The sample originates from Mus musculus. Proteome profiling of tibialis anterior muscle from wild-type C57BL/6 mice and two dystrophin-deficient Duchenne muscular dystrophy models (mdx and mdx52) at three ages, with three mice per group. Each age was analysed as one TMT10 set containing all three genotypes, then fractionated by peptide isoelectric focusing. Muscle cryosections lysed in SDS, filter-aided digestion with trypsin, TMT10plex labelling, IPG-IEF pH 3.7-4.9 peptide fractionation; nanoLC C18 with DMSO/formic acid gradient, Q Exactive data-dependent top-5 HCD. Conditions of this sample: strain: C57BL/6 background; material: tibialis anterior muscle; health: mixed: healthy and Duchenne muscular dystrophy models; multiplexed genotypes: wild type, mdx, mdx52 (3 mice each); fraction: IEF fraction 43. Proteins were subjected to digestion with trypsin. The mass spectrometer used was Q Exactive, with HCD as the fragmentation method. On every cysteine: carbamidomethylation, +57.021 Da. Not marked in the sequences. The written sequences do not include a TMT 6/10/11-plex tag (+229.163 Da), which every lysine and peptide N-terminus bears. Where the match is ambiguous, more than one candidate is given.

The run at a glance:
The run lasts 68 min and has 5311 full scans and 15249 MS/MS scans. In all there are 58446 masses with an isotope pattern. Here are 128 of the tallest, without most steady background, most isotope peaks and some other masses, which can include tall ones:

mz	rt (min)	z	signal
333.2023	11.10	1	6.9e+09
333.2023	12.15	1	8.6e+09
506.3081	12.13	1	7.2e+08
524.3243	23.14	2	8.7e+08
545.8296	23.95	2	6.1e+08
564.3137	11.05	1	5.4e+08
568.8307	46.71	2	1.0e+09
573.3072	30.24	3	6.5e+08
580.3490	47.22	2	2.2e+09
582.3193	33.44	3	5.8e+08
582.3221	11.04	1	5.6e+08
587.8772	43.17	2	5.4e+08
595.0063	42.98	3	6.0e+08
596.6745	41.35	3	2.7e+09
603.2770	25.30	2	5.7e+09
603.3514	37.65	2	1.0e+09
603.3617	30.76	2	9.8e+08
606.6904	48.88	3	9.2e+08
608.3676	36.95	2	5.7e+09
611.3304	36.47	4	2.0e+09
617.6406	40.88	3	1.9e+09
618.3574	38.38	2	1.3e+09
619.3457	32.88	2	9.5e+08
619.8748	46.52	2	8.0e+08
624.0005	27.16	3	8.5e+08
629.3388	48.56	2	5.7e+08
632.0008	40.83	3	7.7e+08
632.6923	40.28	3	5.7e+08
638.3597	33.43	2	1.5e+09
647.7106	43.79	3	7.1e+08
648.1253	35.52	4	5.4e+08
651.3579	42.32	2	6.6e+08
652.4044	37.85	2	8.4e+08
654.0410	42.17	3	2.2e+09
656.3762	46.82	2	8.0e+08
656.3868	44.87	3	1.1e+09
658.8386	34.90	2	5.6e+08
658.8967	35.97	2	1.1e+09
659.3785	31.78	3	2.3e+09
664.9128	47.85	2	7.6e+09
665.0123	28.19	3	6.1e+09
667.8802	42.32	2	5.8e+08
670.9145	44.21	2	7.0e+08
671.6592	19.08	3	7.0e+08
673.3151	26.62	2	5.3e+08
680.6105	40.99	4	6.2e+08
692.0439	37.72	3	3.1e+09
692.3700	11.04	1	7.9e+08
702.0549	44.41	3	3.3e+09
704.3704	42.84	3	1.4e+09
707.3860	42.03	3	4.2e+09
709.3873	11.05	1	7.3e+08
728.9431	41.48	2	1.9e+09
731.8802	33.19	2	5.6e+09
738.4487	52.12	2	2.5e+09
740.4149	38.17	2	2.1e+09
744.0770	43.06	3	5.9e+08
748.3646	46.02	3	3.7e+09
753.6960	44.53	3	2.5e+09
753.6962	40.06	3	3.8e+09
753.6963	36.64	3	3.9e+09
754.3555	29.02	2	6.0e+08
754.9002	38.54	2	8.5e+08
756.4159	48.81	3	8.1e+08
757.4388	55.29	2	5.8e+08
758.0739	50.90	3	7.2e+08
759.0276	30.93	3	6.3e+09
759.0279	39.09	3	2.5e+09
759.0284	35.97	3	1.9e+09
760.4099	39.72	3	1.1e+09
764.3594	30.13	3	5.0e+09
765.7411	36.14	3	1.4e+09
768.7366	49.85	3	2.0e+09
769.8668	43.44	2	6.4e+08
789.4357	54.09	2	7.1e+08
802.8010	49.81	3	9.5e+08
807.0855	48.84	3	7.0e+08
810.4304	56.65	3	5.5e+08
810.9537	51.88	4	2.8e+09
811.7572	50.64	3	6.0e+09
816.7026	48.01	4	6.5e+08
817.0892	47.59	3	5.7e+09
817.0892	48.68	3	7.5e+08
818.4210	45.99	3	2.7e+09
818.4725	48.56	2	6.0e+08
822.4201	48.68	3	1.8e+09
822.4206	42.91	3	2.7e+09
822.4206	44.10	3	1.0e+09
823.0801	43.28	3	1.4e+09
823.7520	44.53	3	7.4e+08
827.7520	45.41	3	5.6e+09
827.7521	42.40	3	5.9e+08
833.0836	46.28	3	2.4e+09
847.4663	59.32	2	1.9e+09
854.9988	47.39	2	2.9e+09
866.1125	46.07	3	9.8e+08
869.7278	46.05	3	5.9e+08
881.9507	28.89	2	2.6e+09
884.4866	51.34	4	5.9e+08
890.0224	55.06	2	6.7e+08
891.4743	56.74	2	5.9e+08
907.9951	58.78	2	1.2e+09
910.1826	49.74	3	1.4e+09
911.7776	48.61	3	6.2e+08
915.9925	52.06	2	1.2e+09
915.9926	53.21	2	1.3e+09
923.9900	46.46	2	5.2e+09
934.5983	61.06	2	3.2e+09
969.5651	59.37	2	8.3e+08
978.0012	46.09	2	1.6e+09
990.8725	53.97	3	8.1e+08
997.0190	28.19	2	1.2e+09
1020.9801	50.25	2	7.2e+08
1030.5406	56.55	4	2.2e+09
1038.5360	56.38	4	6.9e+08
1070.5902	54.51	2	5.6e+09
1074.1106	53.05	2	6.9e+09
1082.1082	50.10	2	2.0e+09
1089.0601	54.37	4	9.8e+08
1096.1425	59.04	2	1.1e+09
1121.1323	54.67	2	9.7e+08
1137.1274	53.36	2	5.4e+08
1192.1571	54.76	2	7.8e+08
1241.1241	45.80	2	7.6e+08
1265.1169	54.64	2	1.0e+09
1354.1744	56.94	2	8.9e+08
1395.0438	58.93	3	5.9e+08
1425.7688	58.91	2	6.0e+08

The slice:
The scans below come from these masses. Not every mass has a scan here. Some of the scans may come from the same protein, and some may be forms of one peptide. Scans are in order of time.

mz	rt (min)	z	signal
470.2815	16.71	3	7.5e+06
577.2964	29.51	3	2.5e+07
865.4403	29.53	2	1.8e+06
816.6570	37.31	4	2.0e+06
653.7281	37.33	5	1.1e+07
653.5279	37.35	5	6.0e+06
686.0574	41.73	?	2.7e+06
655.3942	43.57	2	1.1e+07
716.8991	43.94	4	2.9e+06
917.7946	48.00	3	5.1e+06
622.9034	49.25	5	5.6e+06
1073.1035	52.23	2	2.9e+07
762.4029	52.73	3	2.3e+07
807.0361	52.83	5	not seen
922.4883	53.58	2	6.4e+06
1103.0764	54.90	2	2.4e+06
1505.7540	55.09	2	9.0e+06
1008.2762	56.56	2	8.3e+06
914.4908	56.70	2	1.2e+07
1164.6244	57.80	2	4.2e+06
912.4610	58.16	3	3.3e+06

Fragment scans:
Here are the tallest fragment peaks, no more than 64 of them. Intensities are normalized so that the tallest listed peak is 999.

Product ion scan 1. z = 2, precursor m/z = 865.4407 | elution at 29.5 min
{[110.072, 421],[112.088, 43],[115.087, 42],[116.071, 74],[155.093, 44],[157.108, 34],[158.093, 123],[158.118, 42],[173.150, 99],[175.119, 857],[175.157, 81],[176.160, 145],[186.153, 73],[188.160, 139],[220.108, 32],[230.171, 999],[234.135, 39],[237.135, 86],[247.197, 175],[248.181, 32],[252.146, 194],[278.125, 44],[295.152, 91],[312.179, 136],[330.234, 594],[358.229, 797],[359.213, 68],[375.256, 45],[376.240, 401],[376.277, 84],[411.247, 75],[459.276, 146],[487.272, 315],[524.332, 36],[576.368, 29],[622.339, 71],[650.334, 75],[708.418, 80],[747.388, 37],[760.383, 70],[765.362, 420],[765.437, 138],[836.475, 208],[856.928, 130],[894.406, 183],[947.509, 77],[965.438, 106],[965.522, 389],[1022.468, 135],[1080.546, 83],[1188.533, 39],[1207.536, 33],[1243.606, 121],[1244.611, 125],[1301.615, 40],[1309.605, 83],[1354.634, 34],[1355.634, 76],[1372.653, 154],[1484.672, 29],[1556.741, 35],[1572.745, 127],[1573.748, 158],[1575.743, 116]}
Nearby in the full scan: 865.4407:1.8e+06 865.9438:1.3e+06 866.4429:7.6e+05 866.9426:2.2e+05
Assignment: QEYDEAGPSIVHR
ID confidence: confident
Source protein: Actin, alpha skeletal muscle (Acta1, P68134) (or a close relative)
Fragment matches: 175.119 [y1], 312.179 [y2], 411.247 [y3], 524.332 [y4], 708.418 [y6], 765.437 [y7], 836.475 [y8], 965.522 [y9], 1080.546 [y10], 1243.606 [y11], 1372.653 [y12], 358.229 [b1], 487.272 [b2], 650.334 [b3], 765.362 [b4], 894.406 [b5], 965.438 [b6], 1022.468 [b7], 157.108 [y1-H2O], 158.093 [y1-NH3], 295.152 [y2-NH3], 947.509 [y9-H2O], 1354.634 [y12-H2O], 1355.634 [y12-NH3], 1188.533 [b9-H2O], 1301.615 [b10-H2O], 330.234 [a1], 459.276 [a2], 622.339 [a3], 856.928 [parent-NH3 2+], 237.135 [internal VH], 110.072 [immonium H], 112.088 [immonium R-NH3], 230.171 [cleaved tag], 1244.611 [y11 iso1]

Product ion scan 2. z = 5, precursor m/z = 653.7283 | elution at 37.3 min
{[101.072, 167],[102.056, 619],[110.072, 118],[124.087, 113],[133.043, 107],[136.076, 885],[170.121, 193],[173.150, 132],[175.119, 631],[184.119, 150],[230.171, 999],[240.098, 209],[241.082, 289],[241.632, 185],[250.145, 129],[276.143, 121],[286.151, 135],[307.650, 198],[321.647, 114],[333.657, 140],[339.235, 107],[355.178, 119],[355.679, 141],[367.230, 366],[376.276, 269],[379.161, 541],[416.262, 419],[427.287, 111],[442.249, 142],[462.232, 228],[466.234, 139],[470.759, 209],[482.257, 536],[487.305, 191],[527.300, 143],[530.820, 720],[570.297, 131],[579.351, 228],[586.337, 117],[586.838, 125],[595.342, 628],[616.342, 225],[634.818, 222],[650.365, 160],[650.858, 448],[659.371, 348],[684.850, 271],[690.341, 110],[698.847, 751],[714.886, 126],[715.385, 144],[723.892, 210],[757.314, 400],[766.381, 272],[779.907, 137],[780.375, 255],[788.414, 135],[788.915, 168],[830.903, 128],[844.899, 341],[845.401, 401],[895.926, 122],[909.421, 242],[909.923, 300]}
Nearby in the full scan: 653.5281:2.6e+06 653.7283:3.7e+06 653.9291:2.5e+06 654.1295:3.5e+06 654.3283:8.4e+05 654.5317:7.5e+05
Assignment: HDCDLLREQYEEEQESKAELQR isolated at M+1
ID confidence: confident
Source protein: Myosin-2 (Myh2, G3UW82)
Fragment matches: 175.119 [y1], 416.262 [y3], 616.342 [y5], 487.305 [y6 2+], 530.820 [y7 2+], 595.342 [y8 2+], 659.371 [y9 2+], 723.892 [y10 2+], 788.414 [y11 2+], 367.230 [b1], 184.119 [b1 2+], 482.257 [b2], 241.632 [b2 2+], 321.647 [b3 2+], 757.314 [b4], 379.161 [b4 2+], 570.297 [b7 2+], 634.818 [b8 2+], 698.847 [b9 2+], 466.234 [b9 3+], 780.375 [b10 2+], 844.899 [b11 2+], 909.421 [b12 2+], 286.151 [y2-NH3], 527.300 [y4-H2O], 586.337 [y8-H2O 2+], 650.365 [y9-H2O 2+], 650.858 [y9-NH3 2+], 714.886 [y10-H2O 2+], 715.385 [y10-NH3 2+], 779.907 [y11-NH3 2+], 339.235 [a1], 101.072 [immonium Q], 102.056 [immonium E], 110.072 [immonium H], 133.043 [immonium C(cam)], 136.076 [immonium Y], 230.171 [cleaved tag], 586.838 [y8-H2O 2+ iso1], 788.915 [y11 2+ iso1], 845.401 [b11 2+ iso1], 909.923 [b12 2+ iso1]

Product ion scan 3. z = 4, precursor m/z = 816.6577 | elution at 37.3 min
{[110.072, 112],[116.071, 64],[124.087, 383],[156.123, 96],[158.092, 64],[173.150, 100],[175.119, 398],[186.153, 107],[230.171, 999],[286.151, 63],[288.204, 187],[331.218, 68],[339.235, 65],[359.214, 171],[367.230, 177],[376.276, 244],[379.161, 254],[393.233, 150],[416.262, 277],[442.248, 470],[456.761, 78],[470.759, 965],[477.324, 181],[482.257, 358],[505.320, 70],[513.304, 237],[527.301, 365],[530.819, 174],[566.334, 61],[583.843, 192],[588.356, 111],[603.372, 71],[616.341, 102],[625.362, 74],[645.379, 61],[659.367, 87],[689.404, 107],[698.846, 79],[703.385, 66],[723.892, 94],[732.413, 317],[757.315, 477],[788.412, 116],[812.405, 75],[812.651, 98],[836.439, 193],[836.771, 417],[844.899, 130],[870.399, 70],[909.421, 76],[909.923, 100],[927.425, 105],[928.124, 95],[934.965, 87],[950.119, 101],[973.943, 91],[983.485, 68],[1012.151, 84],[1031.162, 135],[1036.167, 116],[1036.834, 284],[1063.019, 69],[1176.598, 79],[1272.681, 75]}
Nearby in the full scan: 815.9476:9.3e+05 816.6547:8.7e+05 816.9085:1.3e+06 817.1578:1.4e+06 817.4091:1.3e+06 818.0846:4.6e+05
Assignment: HDCDLLREQYEEEQESKAELQR
ID confidence: confident
Source protein: Myosin-2 (Myh2, G3UW82)
Fragment matches: 175.119 [y1], 416.262 [y3], 616.341 [y5], 530.819 [y7 2+], 659.367 [y9 2+], 723.892 [y10 2+], 788.412 [y11 2+], 1063.019 [y15 2+], 836.439 [y18 3+], 928.124 [y20 3+], 367.230 [b1], 482.257 [b2], 757.315 [b4], 379.161 [b4 2+], 870.399 [b5], 983.485 [b6], 698.846 [b9 2+], 844.899 [b11 2+], 909.421 [b12 2+], 973.943 [b13 2+], 950.119 [b19 3+], 158.092 [y1-NH3], 286.151 [y2-NH3], 339.235 [a1], 812.405 [parent-NH3 4+], 645.379 [internal ESKA], 110.072 [immonium H], 230.171 [cleaved tag], 812.651 [parent-NH3 4+ iso1], 836.771 [y18 3+ iso1], 909.923 [b12 2+ iso1]

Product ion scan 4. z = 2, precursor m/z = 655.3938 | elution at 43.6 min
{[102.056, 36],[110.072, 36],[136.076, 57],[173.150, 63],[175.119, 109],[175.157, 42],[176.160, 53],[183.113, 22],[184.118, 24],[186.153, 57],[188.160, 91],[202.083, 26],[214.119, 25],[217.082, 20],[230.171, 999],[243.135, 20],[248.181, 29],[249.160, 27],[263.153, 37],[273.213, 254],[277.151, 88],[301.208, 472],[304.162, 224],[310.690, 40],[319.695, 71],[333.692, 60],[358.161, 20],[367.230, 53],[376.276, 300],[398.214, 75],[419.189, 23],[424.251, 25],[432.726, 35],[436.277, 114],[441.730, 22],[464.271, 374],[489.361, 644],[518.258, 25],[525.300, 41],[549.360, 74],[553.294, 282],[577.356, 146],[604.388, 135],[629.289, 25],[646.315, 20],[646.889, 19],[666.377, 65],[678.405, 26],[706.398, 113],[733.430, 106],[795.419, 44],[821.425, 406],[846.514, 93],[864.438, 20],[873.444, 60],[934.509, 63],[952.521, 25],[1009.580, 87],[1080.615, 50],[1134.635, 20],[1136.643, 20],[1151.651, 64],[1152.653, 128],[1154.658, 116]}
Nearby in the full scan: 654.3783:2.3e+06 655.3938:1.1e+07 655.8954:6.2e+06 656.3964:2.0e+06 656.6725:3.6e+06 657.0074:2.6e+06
Assignment: AYIEDLK
ID confidence: confident
Source protein: Leucine-rich repeat-containing protein 2 (Lrrc2, Q8VDB8)
Fragment matches: 376.276 [y1], 489.361 [y2], 604.388 [y3], 733.430 [y4], 846.514 [y5], 1009.580 [y6], 301.208 [b1], 464.271 [b2], 577.356 [b3], 706.398 [b4], 821.425 [b5], 934.509 [b6], 273.213 [a1], 436.277 [a2], 549.360 [a3], 678.405 [a4], 243.135 [internal IE], 358.161 [internal IED], 102.056 [immonium E], 136.076 [immonium Y], 230.171 [cleaved tag]

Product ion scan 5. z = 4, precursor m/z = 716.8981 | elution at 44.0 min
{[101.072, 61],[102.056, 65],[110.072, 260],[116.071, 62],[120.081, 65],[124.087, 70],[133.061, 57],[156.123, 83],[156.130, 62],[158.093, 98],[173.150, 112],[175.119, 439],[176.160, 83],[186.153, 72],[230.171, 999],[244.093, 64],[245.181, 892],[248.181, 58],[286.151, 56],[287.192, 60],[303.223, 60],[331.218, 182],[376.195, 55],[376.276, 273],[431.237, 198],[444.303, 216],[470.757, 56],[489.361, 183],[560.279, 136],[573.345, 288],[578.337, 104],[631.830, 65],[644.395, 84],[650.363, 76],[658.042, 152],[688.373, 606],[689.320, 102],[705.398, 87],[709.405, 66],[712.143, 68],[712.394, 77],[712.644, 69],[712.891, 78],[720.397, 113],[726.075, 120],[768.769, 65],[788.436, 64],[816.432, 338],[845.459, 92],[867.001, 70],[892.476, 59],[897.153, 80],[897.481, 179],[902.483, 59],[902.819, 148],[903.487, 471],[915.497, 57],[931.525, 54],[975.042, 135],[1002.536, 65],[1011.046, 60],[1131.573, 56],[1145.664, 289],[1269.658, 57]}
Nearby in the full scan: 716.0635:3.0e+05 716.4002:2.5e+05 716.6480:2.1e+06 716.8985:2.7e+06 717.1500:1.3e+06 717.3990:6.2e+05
Assignment: TLEDQVSELKSKEEEQQR isolated at M+1
ID confidence: confident
Source protein: Myosin-2 (Myh2, G3UW82) (or a close relative)
Fragment matches: 175.119 [y1], 431.237 [y3], 560.279 [y4], 689.320 [y5], 631.830 [y8 2+], 867.001 [y10 2+], 578.337 [y10 3+], 931.525 [y11 2+], 975.042 [y12 2+], 650.363 [y12 3+], 726.075 [y14 3+], 331.218 [b1], 444.303 [b2], 573.345 [b3], 688.373 [b4], 816.432 [b5], 915.497 [b6], 1002.536 [b7], 1131.573 [b8], 768.769 [b14 3+], 897.153 [b17 3+], 158.093 [y1-NH3], 286.151 [y2-NH3], 897.481 [b6-H2O], 303.223 [a1], 788.436 [a5], 712.143 [parent-H2O 4+], 712.394 [parent-NH3 4+], 244.093 [internal DQ], 101.072 [immonium Q], 102.056 [immonium E], 230.171 [cleaved tag], 712.644 [parent-NH3 4+ iso1], 712.891 [parent-NH3 4+ iso2]

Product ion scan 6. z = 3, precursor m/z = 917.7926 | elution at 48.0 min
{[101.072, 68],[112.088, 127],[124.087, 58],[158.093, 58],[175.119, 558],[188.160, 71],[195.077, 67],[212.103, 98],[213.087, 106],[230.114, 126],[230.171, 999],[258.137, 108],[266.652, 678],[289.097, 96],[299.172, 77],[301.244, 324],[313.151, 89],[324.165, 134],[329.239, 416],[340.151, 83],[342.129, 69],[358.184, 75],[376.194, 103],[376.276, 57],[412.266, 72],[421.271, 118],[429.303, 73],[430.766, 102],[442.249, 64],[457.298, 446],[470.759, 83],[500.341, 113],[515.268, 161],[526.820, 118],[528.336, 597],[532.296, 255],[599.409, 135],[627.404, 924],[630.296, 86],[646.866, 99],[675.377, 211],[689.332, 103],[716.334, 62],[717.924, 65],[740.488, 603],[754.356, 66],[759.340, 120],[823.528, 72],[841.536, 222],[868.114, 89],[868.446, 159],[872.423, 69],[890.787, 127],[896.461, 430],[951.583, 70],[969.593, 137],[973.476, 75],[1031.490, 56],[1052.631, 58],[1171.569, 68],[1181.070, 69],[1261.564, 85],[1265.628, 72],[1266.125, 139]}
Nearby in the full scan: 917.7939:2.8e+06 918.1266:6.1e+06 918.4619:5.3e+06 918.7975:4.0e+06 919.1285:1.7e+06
Assignment: VQAVITQM(+15.99)EEVCQTIEDNSRR
ID confidence: confident
Source protein: Tripartite motif-containing protein 54 (Trim54, Q9ERP3)
Fragment matches: 175.119 [y1], 532.296 [y4], 266.652 [y4 2+], 324.165 [y5 2+], 689.332 [y11 2+], 329.239 [b1], 457.298 [b2], 528.336 [b3], 627.404 [b4], 740.488 [b5], 841.536 [b6], 969.593 [b7], 158.093 [y1-NH3], 515.268 [y4-NH3], 258.137 [y4-NH3 2+], 630.296 [y5-NH3], 759.340 [y6-NH3], 872.423 [y7-NH3], 973.476 [y8-NH3], 1261.564 [y10-NH3], 823.528 [b6-H2O], 951.583 [b7-H2O], 1052.631 [b8-CH4SO], 301.244 [a1], 429.303 [a2], 500.341 [a3], 599.409 [a4], 896.461 [parent-CH4SO 3+], 212.103 [internal TQ-H2O], 230.114 [internal TQ], 289.097 [internal CQ], 299.172 [internal QAV], 358.184 [internal NSR], 101.072 [immonium Q], 112.088 [immonium R-NH3], 230.171 [cleaved tag]

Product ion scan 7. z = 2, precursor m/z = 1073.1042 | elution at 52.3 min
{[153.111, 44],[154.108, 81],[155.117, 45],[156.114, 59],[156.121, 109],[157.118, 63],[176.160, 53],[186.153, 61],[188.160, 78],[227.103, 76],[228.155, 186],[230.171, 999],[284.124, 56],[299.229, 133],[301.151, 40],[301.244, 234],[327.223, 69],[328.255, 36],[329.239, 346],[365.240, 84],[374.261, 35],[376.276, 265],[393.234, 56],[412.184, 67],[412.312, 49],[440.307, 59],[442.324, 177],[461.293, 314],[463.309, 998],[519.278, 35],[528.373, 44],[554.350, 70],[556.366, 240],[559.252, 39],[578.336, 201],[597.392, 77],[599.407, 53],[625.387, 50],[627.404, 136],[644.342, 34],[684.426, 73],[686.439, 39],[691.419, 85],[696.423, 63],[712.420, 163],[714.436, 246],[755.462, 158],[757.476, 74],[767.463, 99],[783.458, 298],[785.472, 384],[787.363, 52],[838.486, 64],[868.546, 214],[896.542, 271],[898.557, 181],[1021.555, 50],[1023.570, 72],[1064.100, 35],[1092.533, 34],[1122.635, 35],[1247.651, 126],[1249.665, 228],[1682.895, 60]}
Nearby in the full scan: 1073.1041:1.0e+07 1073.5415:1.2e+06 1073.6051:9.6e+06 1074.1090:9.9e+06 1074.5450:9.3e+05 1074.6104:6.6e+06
Assignment: VLNASAIPE(-18.01)GQYIDSK
ID confidence: possible
Source protein: Myosin-2 (Myh2, G3UW82), if the peptide is right
Fragment matches: 376.276 [y1], 463.309 [y2], 578.336 [y3], 691.419 [y4], 1247.651 [y9], 329.239 [b1], 442.324 [b2], 556.366 [b3], 627.404 [b4], 714.436 [b5], 785.472 [b6], 898.557 [b7], 1682.895 [b14], 1021.555 [y7-H2O], 696.423 [b5-H2O], 767.463 [b6-H2O], 301.244 [a1], 528.373 [a3], 599.407 [a4], 686.439 [a5], 757.476 [a6], 1064.100 [parent-H2O 2+], 230.171 [cleaved tag]

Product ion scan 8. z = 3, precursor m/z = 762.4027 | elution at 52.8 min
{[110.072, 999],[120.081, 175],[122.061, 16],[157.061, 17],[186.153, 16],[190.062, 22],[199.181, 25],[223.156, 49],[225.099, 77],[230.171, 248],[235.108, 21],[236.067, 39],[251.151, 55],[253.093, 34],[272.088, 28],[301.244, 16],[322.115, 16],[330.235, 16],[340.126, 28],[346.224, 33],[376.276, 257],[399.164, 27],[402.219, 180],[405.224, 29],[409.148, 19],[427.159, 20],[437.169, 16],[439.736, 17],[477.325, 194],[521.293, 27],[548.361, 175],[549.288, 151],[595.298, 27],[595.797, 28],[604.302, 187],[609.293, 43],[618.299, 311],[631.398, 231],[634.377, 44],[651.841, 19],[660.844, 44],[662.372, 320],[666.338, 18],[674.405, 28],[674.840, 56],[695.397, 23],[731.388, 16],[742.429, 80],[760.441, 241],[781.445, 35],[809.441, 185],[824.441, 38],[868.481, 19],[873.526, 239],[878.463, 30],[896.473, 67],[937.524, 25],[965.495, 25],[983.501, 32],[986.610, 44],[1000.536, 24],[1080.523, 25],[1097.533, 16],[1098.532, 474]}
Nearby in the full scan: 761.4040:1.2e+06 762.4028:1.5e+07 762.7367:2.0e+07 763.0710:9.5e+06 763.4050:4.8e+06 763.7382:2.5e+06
Assignment: GDFLFSSDHLIEM(+15.99)ATK
ID confidence: confident
Source protein: Unconventional myosin-Ib (Myo1b, P46735)
Fragment matches: 376.276 [y1], 477.325 [y2], 548.361 [y3], 695.397 [y4], 824.441 [y5], 937.524 [y6], 402.219 [b2], 549.288 [b3], 662.372 [b4], 809.441 [b5], 896.473 [b6], 983.501 [b7], 1098.532 [b8], 618.299 [b9 2+], 674.840 [b10 2+], 731.388 [b11 2+], 631.398 [y4-CH4SO], 760.441 [y5-CH4SO], 873.526 [y6-CH4SO], 986.610 [y7-CH4SO], 878.463 [b6-H2O], 965.495 [b7-H2O], 1080.523 [b8-H2O], 609.293 [b9-H2O 2+], 521.293 [a3], 634.377 [a4], 781.445 [a5], 868.481 [a6], 223.156 [internal HL-CO], 225.099 [internal DH-CO], 235.108 [internal FS], 251.151 [internal HL], 253.093 [internal DH], 322.115 [internal SDH-H2O], 340.126 [internal SDH], 427.159 [internal SSDH], 437.169 [internal FSSD], 110.072 [immonium H], 120.081 [immonium F], 230.171 [cleaved tag]

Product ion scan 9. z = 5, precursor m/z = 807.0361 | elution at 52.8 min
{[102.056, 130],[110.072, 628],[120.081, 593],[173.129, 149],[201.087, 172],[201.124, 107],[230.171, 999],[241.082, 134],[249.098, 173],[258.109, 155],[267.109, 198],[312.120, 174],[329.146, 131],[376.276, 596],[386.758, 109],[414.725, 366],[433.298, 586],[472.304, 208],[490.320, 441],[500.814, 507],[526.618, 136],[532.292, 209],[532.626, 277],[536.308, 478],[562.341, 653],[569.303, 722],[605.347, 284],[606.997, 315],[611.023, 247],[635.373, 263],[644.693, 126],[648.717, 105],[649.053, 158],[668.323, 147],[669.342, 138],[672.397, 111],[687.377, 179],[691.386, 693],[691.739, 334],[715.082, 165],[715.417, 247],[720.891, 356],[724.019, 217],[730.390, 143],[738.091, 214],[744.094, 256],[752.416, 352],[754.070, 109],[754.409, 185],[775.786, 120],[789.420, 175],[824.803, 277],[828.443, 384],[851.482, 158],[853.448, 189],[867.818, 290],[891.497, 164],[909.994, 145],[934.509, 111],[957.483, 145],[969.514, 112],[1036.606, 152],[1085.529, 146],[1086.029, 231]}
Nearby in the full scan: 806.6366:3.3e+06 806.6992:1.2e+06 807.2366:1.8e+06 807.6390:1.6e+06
Assignment: KQVEQEKCELQAALEEAEASLEHEEGK isolated at M+2
ID confidence: possible
Next best: KQVEQEKCEIQAALEEAEASLEHEEGK isolated at M+2 (possible)
Source protein: Myosin-2 (Myh2, G3UW82) (or a close relative)
Fragment matches, assuming the first: 376.276 [y1], 433.298 [y2], 562.341 [y3], 691.386 [y4], 828.443 [y5], 414.725 [y5 2+], 957.483 [y6], 472.304 [b4 2+], 744.094 [b13 3+], 824.803 [b15 3+], 867.818 [b16 3+], 891.497 [b17 3+], 934.509 [b18 3+], 102.056 [immonium E], 110.072 [immonium H], 230.171 [cleaved tag]

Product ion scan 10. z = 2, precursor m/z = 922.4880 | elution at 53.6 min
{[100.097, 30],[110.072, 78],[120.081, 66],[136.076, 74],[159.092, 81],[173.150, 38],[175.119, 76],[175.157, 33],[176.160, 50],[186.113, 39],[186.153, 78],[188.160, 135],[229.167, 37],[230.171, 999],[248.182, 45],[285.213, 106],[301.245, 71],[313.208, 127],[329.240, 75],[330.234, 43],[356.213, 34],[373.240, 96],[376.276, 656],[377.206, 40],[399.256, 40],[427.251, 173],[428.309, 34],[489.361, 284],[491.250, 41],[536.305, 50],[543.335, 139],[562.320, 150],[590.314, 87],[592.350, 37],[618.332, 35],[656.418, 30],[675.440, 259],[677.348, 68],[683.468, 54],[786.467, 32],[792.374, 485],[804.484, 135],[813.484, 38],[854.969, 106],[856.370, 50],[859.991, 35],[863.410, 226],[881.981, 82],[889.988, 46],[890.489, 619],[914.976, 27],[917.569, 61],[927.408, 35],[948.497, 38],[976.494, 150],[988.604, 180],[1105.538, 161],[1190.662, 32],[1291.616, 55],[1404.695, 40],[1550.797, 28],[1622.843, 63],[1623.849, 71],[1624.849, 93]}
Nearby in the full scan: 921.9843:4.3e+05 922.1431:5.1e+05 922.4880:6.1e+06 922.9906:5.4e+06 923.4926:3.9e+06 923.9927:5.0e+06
Assignment: M(+15.99)NYSDAIEWLK
ID confidence: confident
Source protein: Asparagine--tRNA ligase, cytoplasmic (Nars1, Q8BP47)
Fragment matches: 376.276 [y1], 489.361 [y2], 675.440 [y3], 804.484 [y4], 917.569 [y5], 988.604 [y6], 1190.662 [y8], 377.206 [b1], 491.250 [b2], 856.370 [b5], 927.408 [b6], 786.467 [y4-H2O], 427.251 [b2-CH4SO], 590.314 [b3-CH4SO], 677.348 [b4-CH4SO], 792.374 [b5-CH4SO], 863.410 [b6-CH4SO], 976.494 [b7-CH4SO], 1105.538 [b8-CH4SO], 1291.616 [b9-CH4SO], 1404.695 [b10-CH4SO], 890.489 [parent-CH4SO 2+], 136.076 [immonium Y], 159.092 [immonium W], 230.171 [cleaved tag]

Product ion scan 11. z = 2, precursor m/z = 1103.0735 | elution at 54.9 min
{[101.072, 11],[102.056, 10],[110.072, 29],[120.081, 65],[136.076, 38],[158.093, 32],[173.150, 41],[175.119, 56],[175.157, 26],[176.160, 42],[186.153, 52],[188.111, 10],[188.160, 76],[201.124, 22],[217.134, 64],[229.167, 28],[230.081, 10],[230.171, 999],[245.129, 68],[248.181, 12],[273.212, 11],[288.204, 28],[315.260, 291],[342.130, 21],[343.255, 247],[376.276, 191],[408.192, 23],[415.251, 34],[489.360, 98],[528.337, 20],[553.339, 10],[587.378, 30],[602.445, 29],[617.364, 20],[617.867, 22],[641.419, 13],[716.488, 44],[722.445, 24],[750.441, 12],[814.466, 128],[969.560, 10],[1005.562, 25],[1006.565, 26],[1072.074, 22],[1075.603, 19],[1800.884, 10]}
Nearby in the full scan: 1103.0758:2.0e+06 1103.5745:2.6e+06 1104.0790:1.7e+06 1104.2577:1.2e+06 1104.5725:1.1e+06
Assignment: IPFYM(+15.99)STDCENLLK
ID confidence: confident
Source protein: Serine/threonine-protein kinase MARK1 (Mark1, Q8VHJ5) (or a close relative)
Fragment matches: 376.276 [y1], 489.360 [y2], 602.445 [y3], 716.488 [y4], 1005.562 [y6], 343.255 [b1], 587.378 [b3], 750.441 [b4], 315.260 [a1], 722.445 [a4], 408.192 [internal PFY], 102.056 [immonium E], 120.081 [immonium F], 136.076 [immonium Y], 230.171 [cleaved tag], 1006.565 [y6 iso1]

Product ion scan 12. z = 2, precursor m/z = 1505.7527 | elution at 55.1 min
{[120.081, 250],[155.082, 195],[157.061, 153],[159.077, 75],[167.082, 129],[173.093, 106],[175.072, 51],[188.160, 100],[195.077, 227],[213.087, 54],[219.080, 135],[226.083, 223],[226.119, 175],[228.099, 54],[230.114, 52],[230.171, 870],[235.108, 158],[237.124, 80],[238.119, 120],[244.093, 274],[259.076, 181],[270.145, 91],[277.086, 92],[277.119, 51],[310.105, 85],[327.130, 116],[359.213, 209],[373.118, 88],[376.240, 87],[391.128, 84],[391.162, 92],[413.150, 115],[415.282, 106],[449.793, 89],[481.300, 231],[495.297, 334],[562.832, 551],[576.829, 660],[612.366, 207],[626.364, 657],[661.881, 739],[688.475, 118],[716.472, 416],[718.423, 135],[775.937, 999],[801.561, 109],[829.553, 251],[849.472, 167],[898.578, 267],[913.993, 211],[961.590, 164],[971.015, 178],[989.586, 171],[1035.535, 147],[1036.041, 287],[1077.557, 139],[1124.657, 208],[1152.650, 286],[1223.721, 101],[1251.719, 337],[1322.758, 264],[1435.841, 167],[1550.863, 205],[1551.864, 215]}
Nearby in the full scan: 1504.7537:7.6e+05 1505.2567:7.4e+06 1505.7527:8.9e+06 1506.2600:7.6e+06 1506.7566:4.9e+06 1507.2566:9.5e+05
Assignment: EKLCYVALDFENEM(+15.99)ATAASSSSL
ID confidence: confident
Source protein: Actin, alpha skeletal muscle (Acta1, P68134) (or a close relative)
Fragment matches: 359.213 [b1], 716.472 [b2], 829.553 [b3], 989.586 [b4], 1152.650 [b5], 1251.719 [b6], 1322.758 [b7], 1435.841 [b8], 1550.863 [b9], 913.993 [b11 2+], 971.015 [b12 2+], 1035.535 [b13 2+], 688.475 [a2], 801.561 [a3], 961.590 [a4], 1124.657 [a5], 1223.721 [a6], 230.114 [internal AAS], 373.118 [internal NEM(+15.99)-H2O], 391.128 [internal NEM(+15.99)], 391.162 [internal FEN], 120.081 [immonium F], 230.171 [cleaved tag], 1036.041 [b13 2+ iso1], 1551.864 [b9 iso1]

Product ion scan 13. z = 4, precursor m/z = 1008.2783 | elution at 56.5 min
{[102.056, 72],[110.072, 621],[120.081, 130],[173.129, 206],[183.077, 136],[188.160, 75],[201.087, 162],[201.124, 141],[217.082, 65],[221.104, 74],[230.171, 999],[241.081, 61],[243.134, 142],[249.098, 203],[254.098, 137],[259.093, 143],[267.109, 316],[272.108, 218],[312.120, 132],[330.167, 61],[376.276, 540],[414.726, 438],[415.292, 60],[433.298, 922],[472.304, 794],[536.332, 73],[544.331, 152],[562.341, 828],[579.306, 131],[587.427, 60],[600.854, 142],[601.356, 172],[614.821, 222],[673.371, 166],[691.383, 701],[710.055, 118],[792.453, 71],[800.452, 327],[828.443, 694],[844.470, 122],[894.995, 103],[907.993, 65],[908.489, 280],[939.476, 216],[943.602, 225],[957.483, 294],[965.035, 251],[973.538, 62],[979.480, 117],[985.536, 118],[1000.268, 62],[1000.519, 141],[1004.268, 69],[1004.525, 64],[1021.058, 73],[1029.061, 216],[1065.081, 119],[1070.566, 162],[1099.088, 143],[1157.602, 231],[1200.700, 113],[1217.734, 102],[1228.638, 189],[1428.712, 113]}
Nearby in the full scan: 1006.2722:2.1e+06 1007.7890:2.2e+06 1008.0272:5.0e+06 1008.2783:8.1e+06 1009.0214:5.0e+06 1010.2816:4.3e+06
Assignment: KQVEQEKCELQAALEEAEASLEHEEGK isolated at M+1
ID confidence: unlikely
Next best: KQVEQEKCEIQAALEEAEASLEHEEGK isolated at M+1 (unlikely); KQVEQEKCELQ(+0.98)AALEEAEASLEHEEGK (unlikely)
Source protein: Myosin-2 (Myh2, G3UW82) (or a close relative)
Fragment matches, assuming the first: 376.276 [y1], 433.298 [y2], 562.341 [y3], 691.383 [y4], 828.443 [y5], 414.726 [y5 2+], 957.483 [y6], 1070.566 [y7], 1157.602 [y8], 579.306 [y8 2+], 1228.638 [y9], 614.821 [y9 2+], 1428.712 [y11], 587.427 [b1], 943.602 [b4], 472.304 [b4 2+], 536.332 [b5 2+], 1200.700 [b6], 600.854 [b6 2+], 544.331 [y3-H2O], 673.371 [y4-H2O], 939.476 [y6-H2O], 173.129 [internal SL-CO], 183.077 [internal EA-H2O], 201.087 [internal EA], 201.124 [internal SL], 241.081 [internal EE-H2O], 243.134 [internal EL], 249.098 [internal EH-H2O], 259.093 [internal EE], 267.109 [internal EH], 330.167 [internal SLE], 102.056 [immonium E], 110.072 [immonium H], 230.171 [cleaved tag], 601.356 [b6 2+ iso1]

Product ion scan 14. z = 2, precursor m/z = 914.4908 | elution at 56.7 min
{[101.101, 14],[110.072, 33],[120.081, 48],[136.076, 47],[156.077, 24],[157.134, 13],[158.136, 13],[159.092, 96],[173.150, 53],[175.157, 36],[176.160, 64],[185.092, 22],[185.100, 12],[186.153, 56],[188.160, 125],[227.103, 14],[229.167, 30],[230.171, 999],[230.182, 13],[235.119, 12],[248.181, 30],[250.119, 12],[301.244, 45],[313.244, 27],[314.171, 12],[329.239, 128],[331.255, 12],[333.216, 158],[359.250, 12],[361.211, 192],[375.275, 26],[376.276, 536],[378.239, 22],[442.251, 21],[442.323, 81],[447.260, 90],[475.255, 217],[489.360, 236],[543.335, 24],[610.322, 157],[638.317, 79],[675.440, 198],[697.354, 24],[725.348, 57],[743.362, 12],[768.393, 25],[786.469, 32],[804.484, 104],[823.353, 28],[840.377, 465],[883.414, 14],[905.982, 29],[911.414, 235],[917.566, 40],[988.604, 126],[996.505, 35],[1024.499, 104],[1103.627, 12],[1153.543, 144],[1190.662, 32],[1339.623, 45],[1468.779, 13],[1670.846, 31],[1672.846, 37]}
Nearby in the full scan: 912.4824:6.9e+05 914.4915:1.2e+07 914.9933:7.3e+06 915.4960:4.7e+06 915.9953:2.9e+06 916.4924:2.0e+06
Relative to scan 10, the neutral mass is about 15.99 Da lighter. Shared peaks include scan 10's y1, y2, y3, y4, y5, y6 and y8. Shifted by that mass: that scan's b1 to 361.211, b2 to 475.255, b5 to 840.377, b6 to 911.414.
Assignment: MNYSDAIEWLK
ID confidence: confident
Source protein: Asparagine--tRNA ligase, cytoplasmic (Nars1, Q8BP47)
Fragment matches: 376.276 [y1], 489.360 [y2], 675.440 [y3], 804.484 [y4], 917.566 [y5], 988.604 [y6], 1103.627 [y7], 1190.662 [y8], 361.211 [b1], 475.255 [b2], 638.317 [b3], 725.348 [b4], 840.377 [b5], 911.414 [b6], 1024.499 [b7], 1153.543 [b8], 1339.623 [b9], 359.250 [y1-NH3], 786.469 [y4-H2O], 823.353 [b5-NH3], 333.216 [a1], 447.260 [a2], 610.322 [a3], 697.354 [a4], 883.414 [a6], 996.505 [a7], 905.982 [parent-NH3 2+], 314.171 [internal AIE], 136.076 [immonium Y], 159.092 [immonium W], 230.171 [cleaved tag]

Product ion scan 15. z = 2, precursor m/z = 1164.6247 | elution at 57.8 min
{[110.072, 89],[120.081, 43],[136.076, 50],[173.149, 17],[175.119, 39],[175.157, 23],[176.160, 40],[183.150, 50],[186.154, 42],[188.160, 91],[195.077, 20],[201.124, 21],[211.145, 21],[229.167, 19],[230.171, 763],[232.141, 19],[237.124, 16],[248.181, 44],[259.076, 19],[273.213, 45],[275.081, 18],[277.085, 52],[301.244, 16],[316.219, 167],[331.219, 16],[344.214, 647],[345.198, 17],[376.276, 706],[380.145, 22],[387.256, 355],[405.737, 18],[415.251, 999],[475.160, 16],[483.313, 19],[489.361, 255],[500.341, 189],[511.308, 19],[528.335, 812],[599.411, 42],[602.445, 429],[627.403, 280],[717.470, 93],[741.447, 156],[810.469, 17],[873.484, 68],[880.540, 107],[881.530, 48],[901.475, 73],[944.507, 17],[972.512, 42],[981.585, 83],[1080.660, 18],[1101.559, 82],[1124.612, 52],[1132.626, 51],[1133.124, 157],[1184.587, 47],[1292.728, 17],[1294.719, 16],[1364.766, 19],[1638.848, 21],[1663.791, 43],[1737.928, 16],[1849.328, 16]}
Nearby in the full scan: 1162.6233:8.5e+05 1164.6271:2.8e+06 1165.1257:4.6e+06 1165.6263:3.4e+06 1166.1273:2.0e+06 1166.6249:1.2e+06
Assignment: NAIVNCAEM(+15.99)VTYDIIK
ID confidence: confident
Source protein: Putative mitochondrial transporter UCP3 (Ucp3, P56501)
Fragment matches: 376.276 [y1], 489.361 [y2], 602.445 [y3], 717.470 [y4], 880.540 [y5], 981.585 [y6], 1080.660 [y7], 344.214 [b1], 415.251 [b2], 528.335 [b3], 627.403 [b4], 741.447 [b5], 901.475 [b6], 972.512 [b7], 1101.559 [b8], 1292.728 [y9-CH4SO], 511.308 [b3-NH3], 316.219 [a1], 387.256 [a2], 500.341 [a3], 599.411 [a4], 873.484 [a6], 1132.626 [parent-CH4SO 2+], 201.124 [internal VT], 259.076 [internal EM(+15.99)-H2O], 275.081 [internal NC], 277.085 [internal EM(+15.99)], 380.145 [internal TYD], 475.160 [internal NCAE], 136.076 [immonium Y], 230.171 [cleaved tag]

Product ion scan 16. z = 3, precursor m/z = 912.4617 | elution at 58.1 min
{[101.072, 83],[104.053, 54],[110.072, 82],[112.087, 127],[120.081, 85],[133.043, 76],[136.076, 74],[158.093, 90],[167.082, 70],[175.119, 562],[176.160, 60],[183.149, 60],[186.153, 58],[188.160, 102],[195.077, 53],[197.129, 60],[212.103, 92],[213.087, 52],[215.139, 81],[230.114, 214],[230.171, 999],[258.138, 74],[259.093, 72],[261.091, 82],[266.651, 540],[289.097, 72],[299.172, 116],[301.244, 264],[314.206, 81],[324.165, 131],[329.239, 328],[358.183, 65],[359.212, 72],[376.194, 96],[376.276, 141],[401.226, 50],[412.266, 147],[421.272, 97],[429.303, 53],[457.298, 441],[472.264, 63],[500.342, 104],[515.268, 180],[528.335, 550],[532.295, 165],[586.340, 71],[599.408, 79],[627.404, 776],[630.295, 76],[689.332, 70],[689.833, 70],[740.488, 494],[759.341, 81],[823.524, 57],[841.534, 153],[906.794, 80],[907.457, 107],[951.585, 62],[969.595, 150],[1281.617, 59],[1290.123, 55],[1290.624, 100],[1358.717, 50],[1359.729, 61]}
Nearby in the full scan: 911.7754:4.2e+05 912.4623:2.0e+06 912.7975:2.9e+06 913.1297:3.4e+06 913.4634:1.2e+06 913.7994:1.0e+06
Against scan 6, the neutral mass is about 15.99 Da lighter. The peaks in common include that scan's b5, b6, b7, y1, y4, y4 2+, y5 2+ and y11 2+.
Assignment: VQAVITQMEEVCQTIEDNSRR
ID confidence: confident
Source protein: Tripartite motif-containing protein 54 (Trim54, Q9ERP3)
Fragment matches: 175.119 [y1], 532.295 [y4], 266.651 [y4 2+], 324.165 [y5 2+], 689.332 [y11 2+], 329.239 [b1], 457.298 [b2], 528.335 [b3], 627.404 [b4], 740.488 [b5], 841.534 [b6], 969.595 [b7], 1358.717 [b10], 158.093 [y1-NH3], 401.226 [y3-NH3], 515.268 [y4-NH3], 258.138 [y4-NH3 2+], 630.295 [y5-NH3], 759.341 [y6-NH3], 823.524 [b6-H2O], 951.585 [b7-H2O], 301.244 [a1], 429.303 [a2], 500.342 [a3], 599.408 [a4], 906.794 [parent-NH3 3+], 197.129 [internal IT-H2O], 212.103 [internal TQ-H2O], 215.139 [internal IT], 230.114 [internal TQ], 259.093 [internal EE], 261.091 [internal ME], 289.097 [internal CQ], 299.172 [internal QAV], 314.206 [internal VIT], 358.183 [internal NSR], 101.072 [immonium Q], 104.053 [immonium M], 112.087 [immonium R-NH3], 133.043 [immonium C(cam)], 230.171 [cleaved tag], 689.833 [y11 2+ iso1], 1359.729 [b10 iso1]

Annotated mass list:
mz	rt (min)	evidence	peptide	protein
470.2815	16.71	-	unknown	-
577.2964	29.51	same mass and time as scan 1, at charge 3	QEYDEAGPSIVHR	Acta1 (or a close relative)
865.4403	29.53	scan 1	QEYDEAGPSIVHR	Acta1 (or a close relative)
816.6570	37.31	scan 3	HDCDLLREQYEEEQESKAELQR	Myh2
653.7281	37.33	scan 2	HDCDLLREQYEEEQESKAELQR isolated at M+1	Myh2
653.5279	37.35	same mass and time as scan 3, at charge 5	HDCDLLREQYEEEQESKAELQR	Myh2
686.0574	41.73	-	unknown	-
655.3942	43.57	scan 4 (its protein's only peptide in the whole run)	AYIEDLK	Lrrc2 (rests on one peptide)
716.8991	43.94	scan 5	TLEDQVSELKSKEEEQQR isolated at M+1	Myh2 (or a close relative)
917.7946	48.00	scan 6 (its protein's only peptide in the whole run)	VQAVITQM(+15.99)EEVCQTIEDNSRR	Trim54 (rests on one peptide)
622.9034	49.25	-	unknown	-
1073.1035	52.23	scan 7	VLNASAIPE(-18.01)GQYIDSK (only a guess)	Myh2, if the peptide is right
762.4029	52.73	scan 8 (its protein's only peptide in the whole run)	GDFLFSSDHLIEM(+15.99)ATK	Myo1b (rests on one peptide)
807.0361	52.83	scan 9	KQVEQEKCELQAALEEAEASLEHEEGK isolated at M+2 (I or L uncertain)	Myh2 (or a close relative)
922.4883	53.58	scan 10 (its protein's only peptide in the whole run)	M(+15.99)NYSDAIEWLK	Nars1 (rests on one peptide)
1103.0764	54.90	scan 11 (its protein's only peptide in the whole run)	IPFYM(+15.99)STDCENLLK	Mark1 (or a close relative) (rests on one peptide)
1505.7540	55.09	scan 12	EKLCYVALDFENEM(+15.99)ATAASSSSL	Acta1 (or a close relative)
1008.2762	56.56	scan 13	KQVEQEKCELQAALEEAEASLEHEEGK isolated at M+1 (I or L uncertain)	Myh2 (or a close relative)
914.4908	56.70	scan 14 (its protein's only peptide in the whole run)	MNYSDAIEWLK	Nars1 (rests on one peptide)
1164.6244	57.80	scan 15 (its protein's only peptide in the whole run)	NAIVNCAEM(+15.99)VTYDIIK	Ucp3 (rests on one peptide)
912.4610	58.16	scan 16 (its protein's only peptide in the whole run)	VQAVITQMEEVCQTIEDNSRR	Trim54 (rests on one peptide)

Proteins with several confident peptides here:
- Scans 1 and 12: 2 peptides of Actin, alpha skeletal muscle (Acta1, P68134). These scans cover residues 216-238 and 362-374 of its 377 residues. Each could also come from a close relative.
- Scans 2, 3, 5, 9 and 13: 3 peptides of Myosin-2 (Myh2, G3UW82). These scans cover residues 1258-1275, 1345-1366 and 1538-1564 of its 1942 residues. 2 of the peptides could also come from a close relative. Scan 7 may belong here too.